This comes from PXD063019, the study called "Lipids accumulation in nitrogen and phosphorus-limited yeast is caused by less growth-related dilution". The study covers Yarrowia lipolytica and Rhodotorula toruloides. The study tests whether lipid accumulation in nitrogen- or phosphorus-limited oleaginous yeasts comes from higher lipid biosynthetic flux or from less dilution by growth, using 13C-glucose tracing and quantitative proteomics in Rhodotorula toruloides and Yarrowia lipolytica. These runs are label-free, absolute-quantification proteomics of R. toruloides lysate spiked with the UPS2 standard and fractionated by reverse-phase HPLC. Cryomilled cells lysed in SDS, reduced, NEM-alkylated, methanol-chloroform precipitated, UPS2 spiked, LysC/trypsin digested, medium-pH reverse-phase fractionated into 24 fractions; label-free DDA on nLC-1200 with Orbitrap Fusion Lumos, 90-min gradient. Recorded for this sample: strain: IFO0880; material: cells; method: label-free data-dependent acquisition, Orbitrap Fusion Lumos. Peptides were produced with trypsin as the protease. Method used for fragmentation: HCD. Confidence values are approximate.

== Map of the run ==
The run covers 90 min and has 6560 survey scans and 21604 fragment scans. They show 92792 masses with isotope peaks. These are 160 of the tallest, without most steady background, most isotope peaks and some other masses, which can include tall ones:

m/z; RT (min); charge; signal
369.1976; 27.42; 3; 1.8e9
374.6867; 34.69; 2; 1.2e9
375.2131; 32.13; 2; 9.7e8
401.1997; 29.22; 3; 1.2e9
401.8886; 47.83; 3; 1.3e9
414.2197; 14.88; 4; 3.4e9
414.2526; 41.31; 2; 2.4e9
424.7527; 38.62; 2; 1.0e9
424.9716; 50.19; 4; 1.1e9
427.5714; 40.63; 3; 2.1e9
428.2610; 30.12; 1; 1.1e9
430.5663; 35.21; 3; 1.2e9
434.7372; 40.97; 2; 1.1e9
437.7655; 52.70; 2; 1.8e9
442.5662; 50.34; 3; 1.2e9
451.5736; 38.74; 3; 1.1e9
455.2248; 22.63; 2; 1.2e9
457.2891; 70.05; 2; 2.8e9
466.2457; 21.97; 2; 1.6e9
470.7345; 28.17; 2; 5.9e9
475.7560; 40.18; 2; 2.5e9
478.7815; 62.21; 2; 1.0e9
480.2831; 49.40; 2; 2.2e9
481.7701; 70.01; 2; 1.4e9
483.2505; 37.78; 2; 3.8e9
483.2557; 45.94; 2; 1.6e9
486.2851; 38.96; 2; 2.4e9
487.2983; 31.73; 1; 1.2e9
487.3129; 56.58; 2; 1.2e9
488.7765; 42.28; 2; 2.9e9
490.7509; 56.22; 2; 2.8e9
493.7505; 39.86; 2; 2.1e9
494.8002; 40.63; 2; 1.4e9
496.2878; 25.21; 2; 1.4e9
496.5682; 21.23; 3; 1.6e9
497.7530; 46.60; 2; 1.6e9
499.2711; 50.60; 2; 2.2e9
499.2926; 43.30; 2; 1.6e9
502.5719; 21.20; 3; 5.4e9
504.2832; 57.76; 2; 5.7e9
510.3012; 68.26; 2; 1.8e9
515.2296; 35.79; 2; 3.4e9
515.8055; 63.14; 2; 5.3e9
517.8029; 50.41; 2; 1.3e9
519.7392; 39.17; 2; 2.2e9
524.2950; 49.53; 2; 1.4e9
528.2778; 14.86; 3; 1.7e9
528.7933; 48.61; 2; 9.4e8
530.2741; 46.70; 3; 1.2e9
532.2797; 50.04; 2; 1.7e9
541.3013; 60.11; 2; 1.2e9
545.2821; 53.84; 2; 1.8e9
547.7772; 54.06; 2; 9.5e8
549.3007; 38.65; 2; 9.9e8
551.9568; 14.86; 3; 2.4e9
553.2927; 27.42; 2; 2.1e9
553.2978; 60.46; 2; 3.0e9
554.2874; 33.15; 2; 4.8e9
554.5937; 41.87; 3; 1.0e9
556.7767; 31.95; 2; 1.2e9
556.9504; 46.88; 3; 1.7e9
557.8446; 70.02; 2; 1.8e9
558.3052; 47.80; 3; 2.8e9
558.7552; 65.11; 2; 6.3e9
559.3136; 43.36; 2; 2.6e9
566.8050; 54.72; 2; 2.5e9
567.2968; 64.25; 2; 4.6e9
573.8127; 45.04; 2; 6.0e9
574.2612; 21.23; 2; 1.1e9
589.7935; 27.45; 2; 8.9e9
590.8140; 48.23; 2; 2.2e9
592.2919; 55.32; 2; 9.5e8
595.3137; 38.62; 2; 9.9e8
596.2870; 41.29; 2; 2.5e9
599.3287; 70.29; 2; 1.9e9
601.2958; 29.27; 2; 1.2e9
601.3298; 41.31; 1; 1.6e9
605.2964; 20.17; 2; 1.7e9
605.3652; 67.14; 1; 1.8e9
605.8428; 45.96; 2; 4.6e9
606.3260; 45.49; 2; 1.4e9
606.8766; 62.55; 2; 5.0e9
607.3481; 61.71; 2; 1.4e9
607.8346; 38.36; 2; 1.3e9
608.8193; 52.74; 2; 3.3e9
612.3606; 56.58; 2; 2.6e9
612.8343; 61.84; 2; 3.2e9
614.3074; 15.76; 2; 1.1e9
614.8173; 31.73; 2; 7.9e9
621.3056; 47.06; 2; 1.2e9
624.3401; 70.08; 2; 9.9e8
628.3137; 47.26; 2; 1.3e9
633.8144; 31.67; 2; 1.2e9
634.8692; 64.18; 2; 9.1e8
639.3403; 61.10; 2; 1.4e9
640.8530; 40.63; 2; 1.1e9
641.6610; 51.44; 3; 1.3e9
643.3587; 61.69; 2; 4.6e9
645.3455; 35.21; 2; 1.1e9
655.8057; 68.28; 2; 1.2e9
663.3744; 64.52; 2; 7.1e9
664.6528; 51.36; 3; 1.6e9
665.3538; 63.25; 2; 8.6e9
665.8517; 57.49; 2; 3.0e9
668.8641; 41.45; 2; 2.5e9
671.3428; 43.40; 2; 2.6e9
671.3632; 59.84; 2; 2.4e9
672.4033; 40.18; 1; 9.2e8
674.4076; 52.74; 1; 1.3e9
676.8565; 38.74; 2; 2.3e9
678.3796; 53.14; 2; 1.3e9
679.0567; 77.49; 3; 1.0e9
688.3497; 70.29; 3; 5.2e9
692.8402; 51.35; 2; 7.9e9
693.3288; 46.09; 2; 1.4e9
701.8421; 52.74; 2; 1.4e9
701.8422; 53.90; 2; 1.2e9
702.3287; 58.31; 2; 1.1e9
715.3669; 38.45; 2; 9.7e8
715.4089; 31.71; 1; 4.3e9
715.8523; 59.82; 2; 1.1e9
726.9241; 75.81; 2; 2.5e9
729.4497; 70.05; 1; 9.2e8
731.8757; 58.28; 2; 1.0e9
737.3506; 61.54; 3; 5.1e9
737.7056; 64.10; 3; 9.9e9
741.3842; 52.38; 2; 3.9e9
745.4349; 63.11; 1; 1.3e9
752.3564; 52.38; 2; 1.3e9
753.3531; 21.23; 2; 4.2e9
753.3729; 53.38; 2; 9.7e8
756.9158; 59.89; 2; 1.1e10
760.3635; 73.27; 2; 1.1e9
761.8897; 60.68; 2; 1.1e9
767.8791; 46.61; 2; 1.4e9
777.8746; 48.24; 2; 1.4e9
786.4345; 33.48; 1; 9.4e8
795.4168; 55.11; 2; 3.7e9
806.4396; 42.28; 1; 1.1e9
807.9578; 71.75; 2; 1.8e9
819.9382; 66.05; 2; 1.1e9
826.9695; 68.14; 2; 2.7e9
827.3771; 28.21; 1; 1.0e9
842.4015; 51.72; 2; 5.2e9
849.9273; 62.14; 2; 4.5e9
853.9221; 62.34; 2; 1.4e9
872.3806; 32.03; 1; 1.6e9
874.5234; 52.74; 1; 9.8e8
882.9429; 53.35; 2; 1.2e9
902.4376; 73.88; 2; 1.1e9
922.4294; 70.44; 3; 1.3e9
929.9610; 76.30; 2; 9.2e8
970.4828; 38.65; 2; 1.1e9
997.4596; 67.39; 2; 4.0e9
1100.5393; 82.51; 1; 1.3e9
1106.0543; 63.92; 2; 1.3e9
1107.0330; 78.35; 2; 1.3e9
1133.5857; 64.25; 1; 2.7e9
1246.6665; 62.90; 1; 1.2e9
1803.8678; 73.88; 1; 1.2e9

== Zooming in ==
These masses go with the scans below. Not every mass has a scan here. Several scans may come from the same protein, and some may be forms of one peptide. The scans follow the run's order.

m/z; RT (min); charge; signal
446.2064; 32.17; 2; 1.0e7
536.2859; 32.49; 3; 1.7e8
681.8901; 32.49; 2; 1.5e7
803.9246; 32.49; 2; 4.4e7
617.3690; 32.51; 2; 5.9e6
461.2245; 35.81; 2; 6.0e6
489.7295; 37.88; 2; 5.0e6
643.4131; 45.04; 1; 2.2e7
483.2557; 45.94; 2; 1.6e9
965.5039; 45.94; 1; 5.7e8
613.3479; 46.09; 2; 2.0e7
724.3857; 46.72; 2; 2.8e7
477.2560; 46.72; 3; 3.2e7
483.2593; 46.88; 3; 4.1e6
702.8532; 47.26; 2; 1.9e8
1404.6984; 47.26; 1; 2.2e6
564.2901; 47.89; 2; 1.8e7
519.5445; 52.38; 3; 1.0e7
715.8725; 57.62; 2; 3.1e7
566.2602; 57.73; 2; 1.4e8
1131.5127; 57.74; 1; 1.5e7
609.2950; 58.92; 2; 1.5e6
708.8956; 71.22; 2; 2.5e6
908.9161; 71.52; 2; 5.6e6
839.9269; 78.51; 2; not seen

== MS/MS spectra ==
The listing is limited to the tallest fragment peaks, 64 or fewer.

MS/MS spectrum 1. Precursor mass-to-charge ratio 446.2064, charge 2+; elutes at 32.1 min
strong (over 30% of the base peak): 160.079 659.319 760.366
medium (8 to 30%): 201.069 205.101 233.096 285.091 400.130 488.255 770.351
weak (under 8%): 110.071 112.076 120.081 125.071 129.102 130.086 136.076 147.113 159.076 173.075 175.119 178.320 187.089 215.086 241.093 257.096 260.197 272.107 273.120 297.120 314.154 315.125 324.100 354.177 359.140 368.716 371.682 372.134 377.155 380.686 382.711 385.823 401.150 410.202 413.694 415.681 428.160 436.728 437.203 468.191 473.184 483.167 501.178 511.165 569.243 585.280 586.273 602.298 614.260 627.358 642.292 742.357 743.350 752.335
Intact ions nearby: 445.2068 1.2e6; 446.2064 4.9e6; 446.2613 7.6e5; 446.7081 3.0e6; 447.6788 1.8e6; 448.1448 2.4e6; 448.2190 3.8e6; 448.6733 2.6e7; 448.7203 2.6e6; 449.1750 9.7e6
Top hit: MTGNC(nem)LK
Confidence: 0.99
Source protein: Putative ribosomal large subunit assembly and maintenance-related protein (AAT19DRAFT_13482, A0A2T0AEM7)
Ion assignments: 129.10 -> y1-18 | 130.09 -> y1-17 | 147.11 -> y1 | 159.08 -> internal-TG | 205.10 -> a2 | 215.09 -> b2-18 | 233.10 -> b2 | 260.20 -> y2 | 272.11 -> b3-18 | 273.12 -> internal-TGN | 371.68 -> y6-18(2+) | 380.69 -> y6(2+) | 400.13 -> internal-GNC(nem) | 437.20 -> precursor-18(2+) | 488.26 -> y3 | 501.18 -> internal-TGNC(nem) | 602.30 -> y4 | 642.29 -> y5-17 | 659.32 -> y5 | 742.36 -> y6-18 | 760.37 -> y6

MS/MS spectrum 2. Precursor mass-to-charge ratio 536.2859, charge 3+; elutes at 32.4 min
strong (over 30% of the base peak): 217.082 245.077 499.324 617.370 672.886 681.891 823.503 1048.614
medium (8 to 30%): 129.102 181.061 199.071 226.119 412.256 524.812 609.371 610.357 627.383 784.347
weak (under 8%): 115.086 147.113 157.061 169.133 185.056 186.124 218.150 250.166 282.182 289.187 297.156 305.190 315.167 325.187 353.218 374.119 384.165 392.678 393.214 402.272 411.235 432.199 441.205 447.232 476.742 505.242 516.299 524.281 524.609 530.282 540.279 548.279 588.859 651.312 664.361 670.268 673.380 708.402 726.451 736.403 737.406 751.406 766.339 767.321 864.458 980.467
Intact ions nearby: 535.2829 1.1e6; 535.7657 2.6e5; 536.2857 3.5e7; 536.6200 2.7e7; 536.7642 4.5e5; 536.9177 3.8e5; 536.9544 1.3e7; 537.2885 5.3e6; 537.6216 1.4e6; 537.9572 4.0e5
Top hit: DEEGKPQPVQPLAAK
Confidence: 0.99
Source protein: Elongation factor G, mitochondrial (FGENESH: predicted gene_2.367, A0A0K3C9M7)
Ion assignments: 129.10 -> y1-18 | 147.11 -> y1 | 186.12 -> internal-GK | 217.08 -> a2 | 218.15 -> y2 | 226.12 -> internal-PQ | 245.08 -> b2 | 250.17 -> y5(2+) | 282.18 -> internal-PLA | 289.19 -> y3 | 297.16 -> internal-EGK-18 | 315.17 -> internal-EGK | 325.19 -> internal-QPV | 353.22 -> internal-PLAA | 374.12 -> b3 | 384.17 -> b7-17(2+) | 392.68 -> b7(2+) | 402.27 -> y4 | 411.24 -> internal-GKPQ | 412.26 -> y8(2+) | 432.20 -> b8-18(2+) | 441.21 -> b8(2+) | 499.32 -> y5 | 516.30 -> y10-17(2+) | 524.81 -> y10(2+) | 530.28 -> precursor-18(3+) | 588.86 -> y11(2+) | 610.36 -> y6-17 | 617.37 -> y12(2+) | 627.38 -> y6 | 672.89 -> y13-18(2+) | 673.38 -> y13-17(2+) | 681.89 -> y13(2+) | 726.45 -> y7 | 737.41 -> y14-18(2+) | 766.34 -> b7-18 | 767.32 -> b7-17 | 784.35 -> b7 | 823.50 -> y8 | 980.47 -> b9 | 1048.61 -> y10

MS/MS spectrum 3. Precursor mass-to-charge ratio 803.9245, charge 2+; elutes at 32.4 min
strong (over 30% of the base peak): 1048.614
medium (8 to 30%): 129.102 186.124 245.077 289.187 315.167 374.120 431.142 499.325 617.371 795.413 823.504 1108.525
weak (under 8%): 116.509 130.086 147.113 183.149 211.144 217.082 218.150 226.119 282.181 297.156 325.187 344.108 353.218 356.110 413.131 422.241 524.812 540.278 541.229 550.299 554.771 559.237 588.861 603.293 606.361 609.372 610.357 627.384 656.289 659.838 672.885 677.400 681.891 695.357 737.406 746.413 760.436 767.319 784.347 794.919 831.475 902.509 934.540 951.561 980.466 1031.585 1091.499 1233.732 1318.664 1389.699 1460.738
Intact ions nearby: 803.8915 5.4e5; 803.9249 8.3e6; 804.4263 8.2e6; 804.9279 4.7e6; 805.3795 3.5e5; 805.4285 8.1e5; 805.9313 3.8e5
Same neutral mass as scan 2, in a different charge state and at about the same time. The peaks in common include scan 2's y5, y6, y8, y10, y10(2+), y11(2+), y12(2+) and y13(2+).
Top hit: DEEGKPQPVQPLAAK
Confidence: 0.99
Source protein: Elongation factor G, mitochondrial (FGENESH: predicted gene_2.367, A0A0K3C9M7)
Ion assignments: 129.10 -> y1-18 | 130.09 -> y1-17 | 147.11 -> y1 | 183.15 -> internal-PL-28 | 186.12 -> internal-GK | 211.14 -> internal-PL | 217.08 -> a2 | 218.15 -> y2 | 226.12 -> internal-PQ | 245.08 -> b2 | 282.18 -> internal-PLA | 289.19 -> y3 | 297.16 -> internal-EGK-18 | 315.17 -> internal-EGK | 325.19 -> internal-QPV | 353.22 -> internal-PLAA | 356.11 -> b3-18 | 374.12 -> b3 | 413.13 -> b4-18 | 422.24 -> internal-PQPV | 431.14 -> b4 | 499.33 -> y5 | 524.81 -> y10(2+) | 541.23 -> b5-18 | 550.30 -> internal-PQPVQ | 554.77 -> b10(2+) | 559.24 -> b5 | 588.86 -> y11(2+) | 603.29 -> b11(2+) | 606.36 -> internal-PVQPLA | 610.36 -> y6-17 | 617.37 -> y12(2+) | 627.38 -> y6 | 656.29 -> b6 | 659.84 -> b12(2+) | 672.89 -> y13-18(2+) | 681.89 -> y13(2+) | 695.36 -> b13(2+) | 737.41 -> y14-18(2+) | 746.41 -> y14(2+) | 767.32 -> b7-17 | 784.35 -> b7 | 794.92 -> precursor-18(2+) | 795.41 -> precursor-17(2+) | 823.50 -> y8 | 934.54 -> y9-17 | 951.56 -> y9 | 980.47 -> b9 | 1031.59 -> y10-17 | 1048.61 -> y10 | 1091.50 -> b10-17 | 1108.53 -> b10 | 1233.73 -> y12 | 1318.66 -> b12 | 1389.70 -> b13 | 1460.74 -> b14

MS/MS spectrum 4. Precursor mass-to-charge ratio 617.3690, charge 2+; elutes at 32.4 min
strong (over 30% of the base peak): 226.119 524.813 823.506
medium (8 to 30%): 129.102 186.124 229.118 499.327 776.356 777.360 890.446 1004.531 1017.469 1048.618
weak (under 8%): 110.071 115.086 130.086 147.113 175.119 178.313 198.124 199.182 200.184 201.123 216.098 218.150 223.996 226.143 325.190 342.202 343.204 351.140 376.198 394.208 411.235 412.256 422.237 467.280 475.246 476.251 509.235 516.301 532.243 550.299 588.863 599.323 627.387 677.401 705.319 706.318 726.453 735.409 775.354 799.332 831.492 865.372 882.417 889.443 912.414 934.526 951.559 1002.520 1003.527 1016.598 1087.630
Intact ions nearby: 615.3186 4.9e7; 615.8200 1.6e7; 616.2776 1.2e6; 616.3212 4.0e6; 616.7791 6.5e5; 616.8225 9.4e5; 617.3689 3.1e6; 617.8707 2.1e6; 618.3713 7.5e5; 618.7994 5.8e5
Compared with scan 3, the neutral mass is about 373.11 Da lighter. The two peak together, so the shorter may have broken off the longer in the ion source. The peaks in common include scan 3's y2, y5, y6, y8, y9, y10, y10(2+) and y11(2+). Moved by the same mass: scan 3's b5 to 186.12 (b2 here), b7 to 411.24 (b4 here), b10 to 735.41 (b7 here), b13 to 1016.60 (b10 here), b14 to 1087.63 (b11 here).
Top hit: GKPQPVQPLAAK
Confidence: 0.99
Source protein: Elongation factor G, mitochondrial (FGENESH: predicted gene_2.367, A0A0K3C9M7)
Ion assignments: 129.10 -> y1-18 | 130.09 -> y1-17 | 147.11 -> y1 | 186.12 -> b2 | 198.12 -> internal-PQ-28 | 201.12 -> y2-17 | 218.15 -> y2 | 226.12 -> internal-PQ | 325.19 -> internal-QPV | 394.21 -> b4-17 | 411.24 -> b4 | 412.26 -> y8(2+) | 499.33 -> y5 | 516.30 -> y10-17(2+) | 524.81 -> y10(2+) | 550.30 -> internal-PQPVQ | 588.86 -> y11(2+) | 627.39 -> y6 | 726.45 -> y7 | 735.41 -> b7 | 823.51 -> y8 | 934.53 -> y9-17 | 951.56 -> y9 | 1016.60 -> b10 | 1048.62 -> y10 | 1087.63 -> b11

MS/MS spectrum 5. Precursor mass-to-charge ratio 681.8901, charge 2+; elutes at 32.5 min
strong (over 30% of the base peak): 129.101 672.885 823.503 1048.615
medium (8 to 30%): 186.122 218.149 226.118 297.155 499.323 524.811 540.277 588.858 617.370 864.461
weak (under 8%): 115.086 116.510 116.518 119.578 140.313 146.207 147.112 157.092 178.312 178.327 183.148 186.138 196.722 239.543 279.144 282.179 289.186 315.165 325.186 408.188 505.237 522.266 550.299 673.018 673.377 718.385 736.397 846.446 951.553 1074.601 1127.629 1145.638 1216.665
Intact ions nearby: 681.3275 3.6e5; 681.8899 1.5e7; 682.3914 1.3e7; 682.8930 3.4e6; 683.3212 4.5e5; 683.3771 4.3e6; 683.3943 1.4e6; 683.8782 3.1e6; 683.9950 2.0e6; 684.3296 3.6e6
Relative to scan 4, this peptide measures about 129.04 Da heavier. The two peak together, so the shorter may have broken off the longer in the ion source. The peaks in common include that scan's y1, y2, y5, y8, y9, y10, y10(2+) and y11(2+). Shifted by that mass: that scan's b2 to 315.17 (b3 here), b4 to 540.28 (b5 here), b7 to 864.46 (b8 here), b10 to 1145.64 (b11 here), b11 to 1216.67 (b12 here).
Top hit: EGKPQPVQPLAAK
Confidence: 0.99
Source protein: Elongation factor G, mitochondrial (FGENESH: predicted gene_2.367, A0A0K3C9M7)
Ion assignments: 129.10 -> y1-18 | 147.11 -> y1 | 186.12 -> internal-GK | 218.15 -> y2 | 226.12 -> internal-PQ | 282.18 -> internal-PLA | 289.19 -> y3 | 297.16 -> b3-18 | 315.17 -> b3 | 325.19 -> internal-QPV | 499.32 -> y5 | 522.27 -> b5-18 | 524.81 -> y10(2+) | 540.28 -> b5 | 550.30 -> internal-PQPVQ | 588.86 -> y11(2+) | 617.37 -> y12(2+) | 672.89 -> precursor-18(2+) | 673.38 -> precursor-17(2+) | 718.39 -> b7-18 | 736.40 -> b7 | 823.50 -> y8 | 846.45 -> b8-18 | 864.46 -> b8 | 951.55 -> y9 | 1048.62 -> y10 | 1074.60 -> b10 | 1127.63 -> b11-18 | 1145.64 -> b11 | 1216.67 -> b12

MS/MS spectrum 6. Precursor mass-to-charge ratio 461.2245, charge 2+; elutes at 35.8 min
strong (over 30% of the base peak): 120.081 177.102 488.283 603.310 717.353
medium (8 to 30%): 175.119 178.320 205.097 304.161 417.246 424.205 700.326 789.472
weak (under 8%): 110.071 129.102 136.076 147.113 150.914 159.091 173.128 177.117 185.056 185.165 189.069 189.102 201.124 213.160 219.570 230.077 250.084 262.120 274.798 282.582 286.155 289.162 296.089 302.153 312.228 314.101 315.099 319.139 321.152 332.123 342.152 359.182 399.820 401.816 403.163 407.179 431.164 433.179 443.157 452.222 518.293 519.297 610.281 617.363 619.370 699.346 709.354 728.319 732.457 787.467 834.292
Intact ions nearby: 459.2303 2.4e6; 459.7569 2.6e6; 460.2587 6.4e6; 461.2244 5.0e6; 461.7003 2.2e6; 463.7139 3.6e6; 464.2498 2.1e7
Top hit: GFNDALER
Confidence: 0.99
Source protein: Elongation factor G, mitochondrial (FGENESH: predicted gene_2.367, A0A0K3C9M7)
Ion assignments: 120.08 -> imm. F | 175.12 -> y1 | 177.10 -> a2 | 205.10 -> b2 | 230.08 -> internal-ND | 262.12 -> internal-FN | 304.16 -> y2 | 319.14 -> b3 | 359.18 -> y6(2+) | 417.25 -> y3 | 424.21 -> y7-17(2+) | 452.22 -> precursor-18(2+) | 488.28 -> y4 | 603.31 -> y5 | 699.35 -> y6-18 | 700.33 -> y6-17 | 717.35 -> y6

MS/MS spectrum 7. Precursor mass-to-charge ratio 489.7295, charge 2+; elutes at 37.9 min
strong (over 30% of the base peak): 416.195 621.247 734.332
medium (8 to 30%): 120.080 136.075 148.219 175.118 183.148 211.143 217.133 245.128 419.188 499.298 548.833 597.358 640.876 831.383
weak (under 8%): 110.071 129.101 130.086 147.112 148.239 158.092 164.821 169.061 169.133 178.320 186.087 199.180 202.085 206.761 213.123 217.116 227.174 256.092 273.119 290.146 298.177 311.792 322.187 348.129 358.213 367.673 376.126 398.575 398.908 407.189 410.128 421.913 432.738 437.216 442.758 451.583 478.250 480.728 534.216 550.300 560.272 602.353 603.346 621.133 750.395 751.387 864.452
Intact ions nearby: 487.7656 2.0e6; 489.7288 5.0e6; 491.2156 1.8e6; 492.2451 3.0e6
Top hit: FPLSDEDR
Confidence: 0.99
Source protein: Elongation factor G, mitochondrial (FGENESH: predicted gene_2.367, A0A0K3C9M7)
Ion assignments: 120.08 -> imm. F | 158.09 -> y1-17 | 175.12 -> y1 | 183.15 -> internal-PL-28 | 211.14 -> internal-PL | 217.13 -> a2 | 245.13 -> b2 | 273.12 -> y2-17 | 290.15 -> y2 | 298.18 -> internal-PLS | 358.21 -> b3 | 367.67 -> y6(2+) | 407.19 -> y7-18(2+) | 416.20 -> y7(2+) | 419.19 -> y3 | 480.73 -> precursor-18(2+) | 534.22 -> y4 | 560.27 -> b5 | 621.25 -> y5 | 734.33 -> y6 | 831.38 -> y7

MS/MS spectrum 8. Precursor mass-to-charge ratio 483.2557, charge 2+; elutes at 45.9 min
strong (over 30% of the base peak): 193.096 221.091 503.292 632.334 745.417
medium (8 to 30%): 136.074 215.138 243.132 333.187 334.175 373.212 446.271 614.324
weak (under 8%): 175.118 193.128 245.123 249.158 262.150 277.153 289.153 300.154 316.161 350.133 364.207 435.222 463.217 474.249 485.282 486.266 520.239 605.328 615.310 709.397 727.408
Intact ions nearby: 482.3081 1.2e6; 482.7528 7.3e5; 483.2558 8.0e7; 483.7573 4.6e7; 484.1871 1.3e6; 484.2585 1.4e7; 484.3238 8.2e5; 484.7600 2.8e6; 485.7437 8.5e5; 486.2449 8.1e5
Top hit: LGYDALASR
Confidence: 0.85
Source protein: 116 kDa U5 small nuclear ribonucleoprotein component (B0I71DRAFT_134264, A0A1D8N5N7, Yarrowia lipolytica)
Ion assignments: 136.07 -> imm. Y | 175.12 -> y1 | 245.12 -> y2-17 | 262.15 -> y2 | 300.15 -> internal-DAL | 316.16 -> b3-18 | 333.19 -> y3 | 334.18 -> b3 | 350.13 -> internal-YDA | 446.27 -> y4 | 463.22 -> internal-YDAL | 474.25 -> precursor-18(2+) | 520.24 -> b5 | 614.32 -> y6-18 | 615.31 -> b6-18 | 632.33 -> y6

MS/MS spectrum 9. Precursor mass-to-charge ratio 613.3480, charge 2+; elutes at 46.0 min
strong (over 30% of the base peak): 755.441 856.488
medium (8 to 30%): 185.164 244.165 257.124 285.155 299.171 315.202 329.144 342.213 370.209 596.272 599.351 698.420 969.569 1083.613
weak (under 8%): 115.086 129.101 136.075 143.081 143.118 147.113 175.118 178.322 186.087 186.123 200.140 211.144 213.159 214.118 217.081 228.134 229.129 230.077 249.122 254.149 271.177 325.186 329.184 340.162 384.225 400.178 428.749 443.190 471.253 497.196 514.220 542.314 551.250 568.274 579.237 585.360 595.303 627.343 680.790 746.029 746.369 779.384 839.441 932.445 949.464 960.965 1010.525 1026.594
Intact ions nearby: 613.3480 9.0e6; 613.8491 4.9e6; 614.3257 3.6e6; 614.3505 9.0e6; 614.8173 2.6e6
Top hit: AAGGITGVGNIAPK
Confidence: 0.99
Source protein: FGENESH: predicted gene_2.140 protein (FGENESH: predicted gene_2.140, A0A0K3C9B3)
Ion assignments: 115.09 -> a2 | 129.10 -> y1-18 | 143.08 -> b2 | 147.11 -> y1 | 186.09 -> internal-AGG | 200.14 -> internal-NI-28 | 214.12 -> internal-GVG | 228.13 -> internal-NI | 229.13 -> a4 | 244.17 -> y2 | 257.12 -> b4 | 285.16 -> internal-GNI | 299.17 -> internal-NIA | 315.20 -> y3 | 329.18 -> internal-GGIT | 342.21 -> a5 | 370.21 -> b5 | 384.23 -> internal-VGNI | 428.75 -> y9(2+) | 471.25 -> b6 | 542.31 -> y12(2+) | 599.35 -> y6 | 627.34 -> b8 | 698.42 -> y7 | 755.44 -> y8 | 856.49 -> y9 | 969.57 -> y10 | 1026.59 -> y11 | 1083.61 -> y12

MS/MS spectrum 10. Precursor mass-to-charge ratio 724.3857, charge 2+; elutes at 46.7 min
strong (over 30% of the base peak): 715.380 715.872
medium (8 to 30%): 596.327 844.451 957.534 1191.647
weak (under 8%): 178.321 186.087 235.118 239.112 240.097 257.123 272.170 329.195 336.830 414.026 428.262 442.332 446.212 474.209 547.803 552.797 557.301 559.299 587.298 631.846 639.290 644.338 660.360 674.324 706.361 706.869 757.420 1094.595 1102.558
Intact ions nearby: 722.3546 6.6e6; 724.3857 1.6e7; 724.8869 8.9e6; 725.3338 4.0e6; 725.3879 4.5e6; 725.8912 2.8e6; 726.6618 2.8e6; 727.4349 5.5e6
Top hit: QGAPHLSLSEVGPR
Confidence: 0.99
Source protein: Putative ribosomal large subunit assembly and maintenance-related protein (AAT19DRAFT_13482, A0A2T0AEM7)
Ion assignments: 186.09 -> b2 | 235.12 -> internal-PH | 239.11 -> b3-18 | 240.10 -> b3-17 | 257.12 -> b3 | 272.17 -> y2 | 329.20 -> y3 | 428.26 -> y4 | 474.21 -> b5-17 | 547.80 -> y10(2+) | 557.30 -> y5 | 587.30 -> b6-17 | 596.33 -> y11(2+) | 631.85 -> y12(2+) | 644.34 -> y6 | 660.36 -> y13(2+) | 674.32 -> b7-17 | 715.38 -> precursor-18(2+) | 715.87 -> precursor-17(2+) | 757.42 -> y7 | 844.45 -> y8 | 957.53 -> y9 | 1094.60 -> y10 | 1102.56 -> b11-17 | 1191.65 -> y11

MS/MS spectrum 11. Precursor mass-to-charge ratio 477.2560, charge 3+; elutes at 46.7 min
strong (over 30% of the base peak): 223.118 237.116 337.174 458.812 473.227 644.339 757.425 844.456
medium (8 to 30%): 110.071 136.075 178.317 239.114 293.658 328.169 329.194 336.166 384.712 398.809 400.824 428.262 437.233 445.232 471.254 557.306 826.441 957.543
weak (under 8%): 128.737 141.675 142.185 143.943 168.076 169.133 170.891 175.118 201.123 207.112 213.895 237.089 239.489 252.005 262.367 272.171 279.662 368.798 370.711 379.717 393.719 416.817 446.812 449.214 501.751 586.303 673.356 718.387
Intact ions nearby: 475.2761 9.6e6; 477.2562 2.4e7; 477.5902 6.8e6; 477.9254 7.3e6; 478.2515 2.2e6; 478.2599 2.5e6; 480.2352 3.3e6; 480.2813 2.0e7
Top hit: no confident match

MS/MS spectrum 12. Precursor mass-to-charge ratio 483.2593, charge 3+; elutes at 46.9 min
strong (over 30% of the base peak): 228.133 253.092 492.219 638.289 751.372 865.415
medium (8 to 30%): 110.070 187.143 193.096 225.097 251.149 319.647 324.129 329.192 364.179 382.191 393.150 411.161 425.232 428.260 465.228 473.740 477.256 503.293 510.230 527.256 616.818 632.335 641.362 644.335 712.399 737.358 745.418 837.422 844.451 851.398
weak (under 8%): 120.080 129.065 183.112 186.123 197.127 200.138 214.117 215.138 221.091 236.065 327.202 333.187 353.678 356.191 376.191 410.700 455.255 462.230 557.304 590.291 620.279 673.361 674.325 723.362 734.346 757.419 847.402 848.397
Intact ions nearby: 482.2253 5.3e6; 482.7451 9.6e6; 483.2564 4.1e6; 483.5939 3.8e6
Same neutral mass as scan 10, at another charge and at about the same time. The peaks in common include that scan's y3, y4, y5, y6, y7 and y8.
Top hit: QGAPHLSLSEVGPR
Confidence: 0.90
Source protein: Putative ribosomal large subunit assembly and maintenance-related protein (AAT19DRAFT_13482, A0A2T0AEM7)
Ion assignments: 110.07 -> imm. H | 329.19 -> y3 | 428.26 -> y4 | 477.26 -> precursor-18(3+) | 557.30 -> y5 | 644.34 -> y6 | 674.33 -> b7-17 | 757.42 -> y7 | 844.45 -> y8

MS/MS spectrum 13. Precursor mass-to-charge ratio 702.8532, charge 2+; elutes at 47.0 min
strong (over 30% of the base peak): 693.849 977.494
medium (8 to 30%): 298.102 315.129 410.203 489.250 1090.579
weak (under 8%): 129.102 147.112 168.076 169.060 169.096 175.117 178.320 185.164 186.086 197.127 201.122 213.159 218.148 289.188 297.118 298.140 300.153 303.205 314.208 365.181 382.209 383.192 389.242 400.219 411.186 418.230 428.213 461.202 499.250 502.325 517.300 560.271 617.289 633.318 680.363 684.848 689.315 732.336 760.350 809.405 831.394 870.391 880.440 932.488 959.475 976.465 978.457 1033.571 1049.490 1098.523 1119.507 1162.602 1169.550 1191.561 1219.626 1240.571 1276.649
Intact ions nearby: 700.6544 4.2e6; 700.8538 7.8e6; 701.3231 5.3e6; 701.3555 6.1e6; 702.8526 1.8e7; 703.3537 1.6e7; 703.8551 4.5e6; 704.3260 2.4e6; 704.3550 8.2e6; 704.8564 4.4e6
Top hit: QGEIPAEYVEAAK
Confidence: 0.99
Source protein: Elongation factor G, mitochondrial (FGENESH: predicted gene_2.367, A0A0K3C9M7)
Ion assignments: 129.10 -> y1-18 | 147.11 -> y1 | 168.08 -> b2-18 | 169.06 -> b2-17 | 169.10 -> internal-PA | 186.09 -> b2 | 201.12 -> y2-17 | 218.15 -> y2 | 289.19 -> y3 | 297.12 -> b3-18 | 298.10 -> b3-17 | 298.14 -> internal-PAE | 300.15 -> internal-GEI | 315.13 -> b3 | 400.22 -> y4-18 | 410.20 -> b4-18 | 411.19 -> b4-17 | 418.23 -> y4 | 428.21 -> b4 | 461.20 -> internal-PAEY | 489.25 -> y9(2+) | 517.30 -> y5 | 560.27 -> internal-PAEYV | 680.36 -> y6 | 689.32 -> internal-PAEYVE | 693.85 -> precursor-18(2+) | 809.41 -> y7 | 870.39 -> b8-18 | 880.44 -> y8 | 959.48 -> y9-18 | 977.49 -> y9 | 1090.58 -> y10 | 1098.52 -> b10-18 | 1169.55 -> b11-18 | 1219.63 -> y11 | 1240.57 -> b12-18 | 1276.65 -> y12

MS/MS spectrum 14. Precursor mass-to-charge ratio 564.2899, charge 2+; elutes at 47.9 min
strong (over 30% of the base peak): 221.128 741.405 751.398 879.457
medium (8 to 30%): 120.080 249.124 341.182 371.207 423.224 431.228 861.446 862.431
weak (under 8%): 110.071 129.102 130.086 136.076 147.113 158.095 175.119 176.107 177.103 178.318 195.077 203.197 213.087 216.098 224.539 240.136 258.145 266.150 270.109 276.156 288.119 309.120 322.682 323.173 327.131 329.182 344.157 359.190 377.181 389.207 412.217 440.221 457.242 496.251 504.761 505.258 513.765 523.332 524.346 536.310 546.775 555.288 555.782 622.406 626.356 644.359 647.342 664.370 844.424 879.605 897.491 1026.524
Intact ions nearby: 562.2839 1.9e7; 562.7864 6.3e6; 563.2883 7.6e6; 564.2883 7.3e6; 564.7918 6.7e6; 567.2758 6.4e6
Top hit: TFQSQIFEK
Confidence: 0.99
Source protein: DNA polymerase epsilon catalytic subunit (FGENESH: predicted gene_10.120, A0A0K3CL53)
Ion assignments: 120.08 -> imm. F | 129.10 -> y1-18 | 130.09 -> y1-17 | 147.11 -> y1 | 216.10 -> internal-QS | 221.13 -> a2 | 249.12 -> b2 | 258.15 -> y2-18 | 276.16 -> y2 | 329.18 -> internal-SQI | 344.16 -> internal-QSQ | 377.18 -> b3 | 423.22 -> y3 | 431.23 -> y7-18(2+) | 457.24 -> internal-QSQI | 504.76 -> y8-18(2+) | 505.26 -> y8-17(2+) | 513.77 -> y8(2+) | 536.31 -> y4 | 555.29 -> precursor-18(2+) | 555.78 -> precursor-17(2+) | 647.34 -> y5-17 | 664.37 -> y5 | 751.40 -> y6 | 861.45 -> y7-18 | 862.43 -> y7-17 | 879.46 -> y7 | 1026.52 -> y8

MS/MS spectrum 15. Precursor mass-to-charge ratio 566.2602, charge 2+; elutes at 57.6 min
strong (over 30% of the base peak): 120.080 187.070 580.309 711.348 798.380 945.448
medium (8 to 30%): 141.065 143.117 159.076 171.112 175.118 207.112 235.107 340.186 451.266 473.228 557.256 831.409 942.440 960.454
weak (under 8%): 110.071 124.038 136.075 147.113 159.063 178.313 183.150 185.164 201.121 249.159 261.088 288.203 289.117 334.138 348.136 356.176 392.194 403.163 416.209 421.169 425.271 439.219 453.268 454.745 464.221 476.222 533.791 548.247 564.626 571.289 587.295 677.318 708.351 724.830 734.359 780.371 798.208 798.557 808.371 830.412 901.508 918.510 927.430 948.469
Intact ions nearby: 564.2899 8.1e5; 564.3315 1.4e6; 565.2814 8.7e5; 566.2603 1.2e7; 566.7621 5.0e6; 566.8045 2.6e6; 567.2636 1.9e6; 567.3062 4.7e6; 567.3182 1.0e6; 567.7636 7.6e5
Top hit: GEFSMEYLR
Confidence: 0.99
Source protein: Elongation factor G, mitochondrial (FGENESH: predicted gene_2.367, A0A0K3C9M7)
Ion assignments: 120.08 -> imm. F | 136.08 -> imm. Y | 159.08 -> a2 | 175.12 -> y1 | 187.07 -> b2 | 207.11 -> internal-FS-28 | 235.11 -> internal-FS | 261.09 -> internal-ME | 288.20 -> y2 | 334.14 -> b3 | 356.18 -> y5(2+) | 403.16 -> b4-18 | 421.17 -> b4 | 451.27 -> y3 | 464.22 -> y7-18(2+) | 473.23 -> y7(2+) | 557.26 -> precursor-18(2+) | 580.31 -> y4 | 711.35 -> y5 | 780.37 -> y6-18 | 798.38 -> y6 | 927.43 -> y7-18 | 945.45 -> y7

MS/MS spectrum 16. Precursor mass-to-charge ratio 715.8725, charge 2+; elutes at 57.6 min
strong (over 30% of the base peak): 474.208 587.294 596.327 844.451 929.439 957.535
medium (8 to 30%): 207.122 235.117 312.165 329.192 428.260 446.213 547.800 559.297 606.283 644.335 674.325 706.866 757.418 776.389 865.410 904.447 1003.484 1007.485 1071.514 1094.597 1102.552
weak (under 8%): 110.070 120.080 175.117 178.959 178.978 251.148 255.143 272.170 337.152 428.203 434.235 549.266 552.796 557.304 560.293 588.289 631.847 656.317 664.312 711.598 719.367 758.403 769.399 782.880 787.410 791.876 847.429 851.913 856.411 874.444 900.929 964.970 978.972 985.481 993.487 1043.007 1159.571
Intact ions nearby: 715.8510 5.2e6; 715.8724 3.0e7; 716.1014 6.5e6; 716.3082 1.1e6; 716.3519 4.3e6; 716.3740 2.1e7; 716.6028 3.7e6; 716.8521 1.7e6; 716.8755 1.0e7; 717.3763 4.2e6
Against scan 12, the neutral mass is about 17.03 Da lighter. The peaks in common include scan 12's y3, y4, y5, y6, y7 and y8.
Top hit: (pyro)-QGAPHLSLSEVGPR
Confidence: 0.99
Source protein: Putative ribosomal large subunit assembly and maintenance-related protein (AAT19DRAFT_13482, A0A2T0AEM7)
Ion assignments: 110.07 -> imm. H | 175.12 -> y1 | 207.12 -> internal-PH-28 | 235.12 -> internal-PH | 251.15 -> internal-HL | 255.14 -> y2-17 | 272.17 -> y2 | 312.17 -> y3-17 | 329.19 -> y3 | 337.15 -> b4 | 428.26 -> y4 | 446.21 -> a5 | 474.21 -> b5 | 547.80 -> y10(2+) | 557.30 -> y5 | 559.30 -> a6 | 587.29 -> b6 | 596.33 -> y11(2+) | 631.85 -> y12(2+) | 644.34 -> y6 | 656.32 -> b7-18 | 674.33 -> b7 | 706.87 -> precursor-18(2+) | 757.42 -> y7 | 769.40 -> b8-18 | 787.41 -> b8 | 844.45 -> y8 | 874.44 -> b9 | 957.54 -> y9 | 985.48 -> b10-18 | 1003.48 -> b10 | 1094.60 -> y10 | 1102.55 -> b11 | 1159.57 -> b12
Likely co-fragmented peptide: LIADRDDRDEQPASFAGVGAGLGDTASR, 4+, precursor 715.85. Ions: 434.24 -> y4 | 606.28 -> y6 | 719.37 -> y7 | 776.39 -> y8 | 847.43 -> y9 | 904.45 -> y10

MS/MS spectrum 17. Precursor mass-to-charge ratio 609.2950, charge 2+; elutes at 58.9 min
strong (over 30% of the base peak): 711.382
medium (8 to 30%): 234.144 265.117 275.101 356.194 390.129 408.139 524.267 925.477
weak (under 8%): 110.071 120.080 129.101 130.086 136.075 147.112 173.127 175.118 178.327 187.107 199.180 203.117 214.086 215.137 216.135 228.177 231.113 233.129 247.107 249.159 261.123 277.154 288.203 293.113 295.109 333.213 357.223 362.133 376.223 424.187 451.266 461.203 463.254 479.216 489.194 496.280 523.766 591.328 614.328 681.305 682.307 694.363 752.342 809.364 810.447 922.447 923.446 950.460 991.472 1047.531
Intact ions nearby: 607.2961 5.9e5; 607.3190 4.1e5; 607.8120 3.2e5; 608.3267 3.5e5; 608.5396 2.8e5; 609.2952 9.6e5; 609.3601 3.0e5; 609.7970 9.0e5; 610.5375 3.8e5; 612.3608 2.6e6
Top hit: EYDVPYYLR
Confidence: 0.99
Source protein: DNA polymerase epsilon catalytic subunit (FGENESH: predicted gene_10.120, A0A0K3CL53)
Ion assignments: 136.08 -> imm. Y | 175.12 -> y1 | 233.13 -> internal-PY-28 | 249.16 -> internal-YL-28 | 261.12 -> internal-PY | 265.12 -> a2 | 275.10 -> b2-18 | 277.15 -> internal-YL | 288.20 -> y2 | 293.11 -> b2 | 356.19 -> y5(2+) | 390.13 -> b3-18 | 408.14 -> b3 | 424.19 -> internal-PYY | 451.27 -> y3 | 489.19 -> b4-18 | 614.33 -> y4 | 711.38 -> y5 | 810.45 -> y6 | 925.48 -> y7

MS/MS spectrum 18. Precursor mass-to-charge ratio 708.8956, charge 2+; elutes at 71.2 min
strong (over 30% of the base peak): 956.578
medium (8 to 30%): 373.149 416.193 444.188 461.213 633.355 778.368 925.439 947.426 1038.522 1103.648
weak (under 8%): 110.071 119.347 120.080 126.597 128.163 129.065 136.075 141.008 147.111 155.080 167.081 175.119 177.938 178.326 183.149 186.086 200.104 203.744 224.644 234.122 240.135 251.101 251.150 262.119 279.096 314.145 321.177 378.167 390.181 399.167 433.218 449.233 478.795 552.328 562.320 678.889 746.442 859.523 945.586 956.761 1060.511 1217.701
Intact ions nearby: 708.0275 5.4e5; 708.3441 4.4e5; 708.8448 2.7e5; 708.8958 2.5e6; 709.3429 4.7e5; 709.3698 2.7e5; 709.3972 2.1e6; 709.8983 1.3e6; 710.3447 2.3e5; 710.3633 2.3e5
Top hit: GAANFPLIAIQSSK
Confidence: 0.99
Source protein: DNA polymerase epsilon catalytic subunit (FGENESH: predicted gene_10.120, A0A0K3CL53)
Ion assignments: 120.08 -> imm. F | 129.07 -> b2 | 147.11 -> y1 | 186.09 -> internal-AN | 200.10 -> b3 | 234.12 -> internal-NF-28 | 262.12 -> internal-NF | 314.15 -> b4 | 321.18 -> y3 | 433.22 -> a5 | 444.19 -> b5-17 | 449.23 -> y4 | 461.21 -> b5 | 478.80 -> y9(2+) | 552.33 -> y10(2+) | 562.32 -> y5 | 633.36 -> y6 | 746.44 -> y7 | 859.52 -> y8 | 956.58 -> y9 | 1103.65 -> y10 | 1217.70 -> y11

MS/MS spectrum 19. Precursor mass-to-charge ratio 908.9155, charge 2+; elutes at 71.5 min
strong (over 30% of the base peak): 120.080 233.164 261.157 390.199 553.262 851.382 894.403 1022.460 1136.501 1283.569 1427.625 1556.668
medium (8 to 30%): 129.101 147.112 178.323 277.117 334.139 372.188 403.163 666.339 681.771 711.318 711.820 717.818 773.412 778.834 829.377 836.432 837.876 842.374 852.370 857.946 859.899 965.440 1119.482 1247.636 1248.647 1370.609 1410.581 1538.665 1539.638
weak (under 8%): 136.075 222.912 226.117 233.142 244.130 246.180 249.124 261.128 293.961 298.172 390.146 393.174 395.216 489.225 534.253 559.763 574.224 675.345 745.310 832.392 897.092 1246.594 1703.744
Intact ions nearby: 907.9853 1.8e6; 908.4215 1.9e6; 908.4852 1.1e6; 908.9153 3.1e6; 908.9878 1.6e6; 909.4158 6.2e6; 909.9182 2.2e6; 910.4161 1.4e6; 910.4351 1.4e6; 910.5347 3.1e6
Top hit: IFEGSFNGAC(nem)LYENK
Confidence: 0.99
Source protein: Putative ribosomal large subunit assembly and maintenance-related protein (AAT19DRAFT_13482, A0A2T0AEM7)
Ion assignments: 120.08 -> imm. F | 129.10 -> y1-18 | 136.08 -> imm. Y | 147.11 -> y1 | 233.16 -> a2 | 244.13 -> y2-17 | 249.12 -> internal-FE-28 | 261.16 -> b2 | 277.12 -> internal-FE | 334.14 -> internal-FEG | 372.19 -> b3-18 | 390.20 -> b3 | 534.25 -> b5 | 553.26 -> y4 | 666.34 -> y5 | 778.83 -> y13(2+) | 852.37 -> y14(2+) | 894.40 -> y6 | 965.44 -> y7 | 1022.46 -> y8 | 1119.48 -> y9-17 | 1136.50 -> y9 | 1283.57 -> y10 | 1370.61 -> y11 | 1410.58 -> b12-17 | 1427.63 -> b12 | 1538.67 -> b13-18 | 1539.64 -> b13-17 | 1556.67 -> b13 | 1703.74 -> y14

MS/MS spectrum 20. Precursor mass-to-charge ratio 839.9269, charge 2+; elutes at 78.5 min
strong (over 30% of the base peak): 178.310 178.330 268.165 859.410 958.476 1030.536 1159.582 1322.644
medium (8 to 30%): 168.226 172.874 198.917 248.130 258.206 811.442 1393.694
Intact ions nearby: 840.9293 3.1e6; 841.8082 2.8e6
Top hit: ATLAYEPYFYLATR
Confidence: 0.45
Other candidates: ATLAYEPYFYIATR (0.45)
Source protein: DNA polymerase epsilon catalytic subunit (FGENESH: predicted gene_10.120, A0A0K3CL53)
Ion assignments (best match): 268.17 -> b3-18 | 1030.54 -> y8 | 1159.58 -> y9 | 1322.64 -> y10 | 1393.69 -> y11

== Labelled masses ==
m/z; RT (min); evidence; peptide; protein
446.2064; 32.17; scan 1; MTGNC(nem)LK; Putative ribosomal large subunit assembly and maintenance-related protein (A0A2T0AEM7)
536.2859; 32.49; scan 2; DEEGKPQPVQPLAAK; Elongation factor G, mitochondrial (A0A0K3C9M7)
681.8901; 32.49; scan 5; EGKPQPVQPLAAK; Elongation factor G, mitochondrial (A0A0K3C9M7)
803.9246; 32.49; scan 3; DEEGKPQPVQPLAAK; Elongation factor G, mitochondrial (A0A0K3C9M7)
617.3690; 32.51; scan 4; GKPQPVQPLAAK; Elongation factor G, mitochondrial (A0A0K3C9M7)
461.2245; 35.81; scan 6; GFNDALER; Elongation factor G, mitochondrial (A0A0K3C9M7)
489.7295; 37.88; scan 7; FPLSDEDR; Elongation factor G, mitochondrial (A0A0K3C9M7)
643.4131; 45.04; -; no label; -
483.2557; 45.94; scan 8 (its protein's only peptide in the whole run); LGYDALASR; 116 kDa U5 small nuclear ribonucleoprotein component (A0A1D8N5N7) (rests on one peptide)
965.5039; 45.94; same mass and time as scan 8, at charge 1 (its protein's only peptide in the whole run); LGYDALASR; 116 kDa U5 small nuclear ribonucleoprotein component (A0A1D8N5N7) (rests on one peptide)
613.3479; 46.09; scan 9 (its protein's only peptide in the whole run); AAGGITGVGNIAPK; FGENESH: predicted gene_2.140 protein (A0A0K3C9B3) (rests on one peptide)
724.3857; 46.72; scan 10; QGAPHLSLSEVGPR; Putative ribosomal large subunit assembly and maintenance-related protein (A0A2T0AEM7)
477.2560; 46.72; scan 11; no label; -
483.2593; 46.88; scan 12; QGAPHLSLSEVGPR; Putative ribosomal large subunit assembly and maintenance-related protein (A0A2T0AEM7)
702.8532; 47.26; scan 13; QGEIPAEYVEAAK; Elongation factor G, mitochondrial (A0A0K3C9M7)
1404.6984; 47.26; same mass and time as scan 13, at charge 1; QGEIPAEYVEAAK; Elongation factor G, mitochondrial (A0A0K3C9M7)
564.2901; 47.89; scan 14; TFQSQIFEK; DNA polymerase epsilon catalytic subunit (A0A0K3CL53)
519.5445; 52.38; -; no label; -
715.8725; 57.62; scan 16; (pyro)-QGAPHLSLSEVGPR; Putative ribosomal large subunit assembly and maintenance-related protein (A0A2T0AEM7)
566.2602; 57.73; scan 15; GEFSMEYLR; Elongation factor G, mitochondrial (A0A0K3C9M7)
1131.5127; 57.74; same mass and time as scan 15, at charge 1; GEFSMEYLR; Elongation factor G, mitochondrial (A0A0K3C9M7)
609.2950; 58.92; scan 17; EYDVPYYLR; DNA polymerase epsilon catalytic subunit (A0A0K3CL53)
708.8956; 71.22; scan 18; GAANFPLIAIQSSK; DNA polymerase epsilon catalytic subunit (A0A0K3CL53)
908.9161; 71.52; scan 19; IFEGSFNGAC(nem)LYENK; Putative ribosomal large subunit assembly and maintenance-related protein (A0A2T0AEM7)
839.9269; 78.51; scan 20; ATLAYEPYFYLATR (I or L uncertain); DNA polymerase epsilon catalytic subunit (A0A0K3CL53)

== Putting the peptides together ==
- Scans 1, 10, 12, 16 and 19: 3 peptides of Putative ribosomal large subunit assembly and maintenance-related protein (AAT19DRAFT_13482, A0A2T0AEM7). These scans cover residues 132-138, 259-272 and 280-294 of its 347 residues.
- Scans 2, 3, 4, 5, 6, 7, 13 and 15: 7 peptides of Elongation factor G, mitochondrial (FGENESH: predicted gene_2.367, A0A0K3C9M7). These scans cover residues 56-78, 284-296, 635-642 and 757-765 of its 789 residues.
- Scans 14, 17, 18 and 20: 4 peptides of DNA polymerase epsilon catalytic subunit (FGENESH: predicted gene_10.120, A0A0K3CL53). These scans cover residues 119-132, 264-272, 1020-1028 and 1608-1621 of its 2246 residues.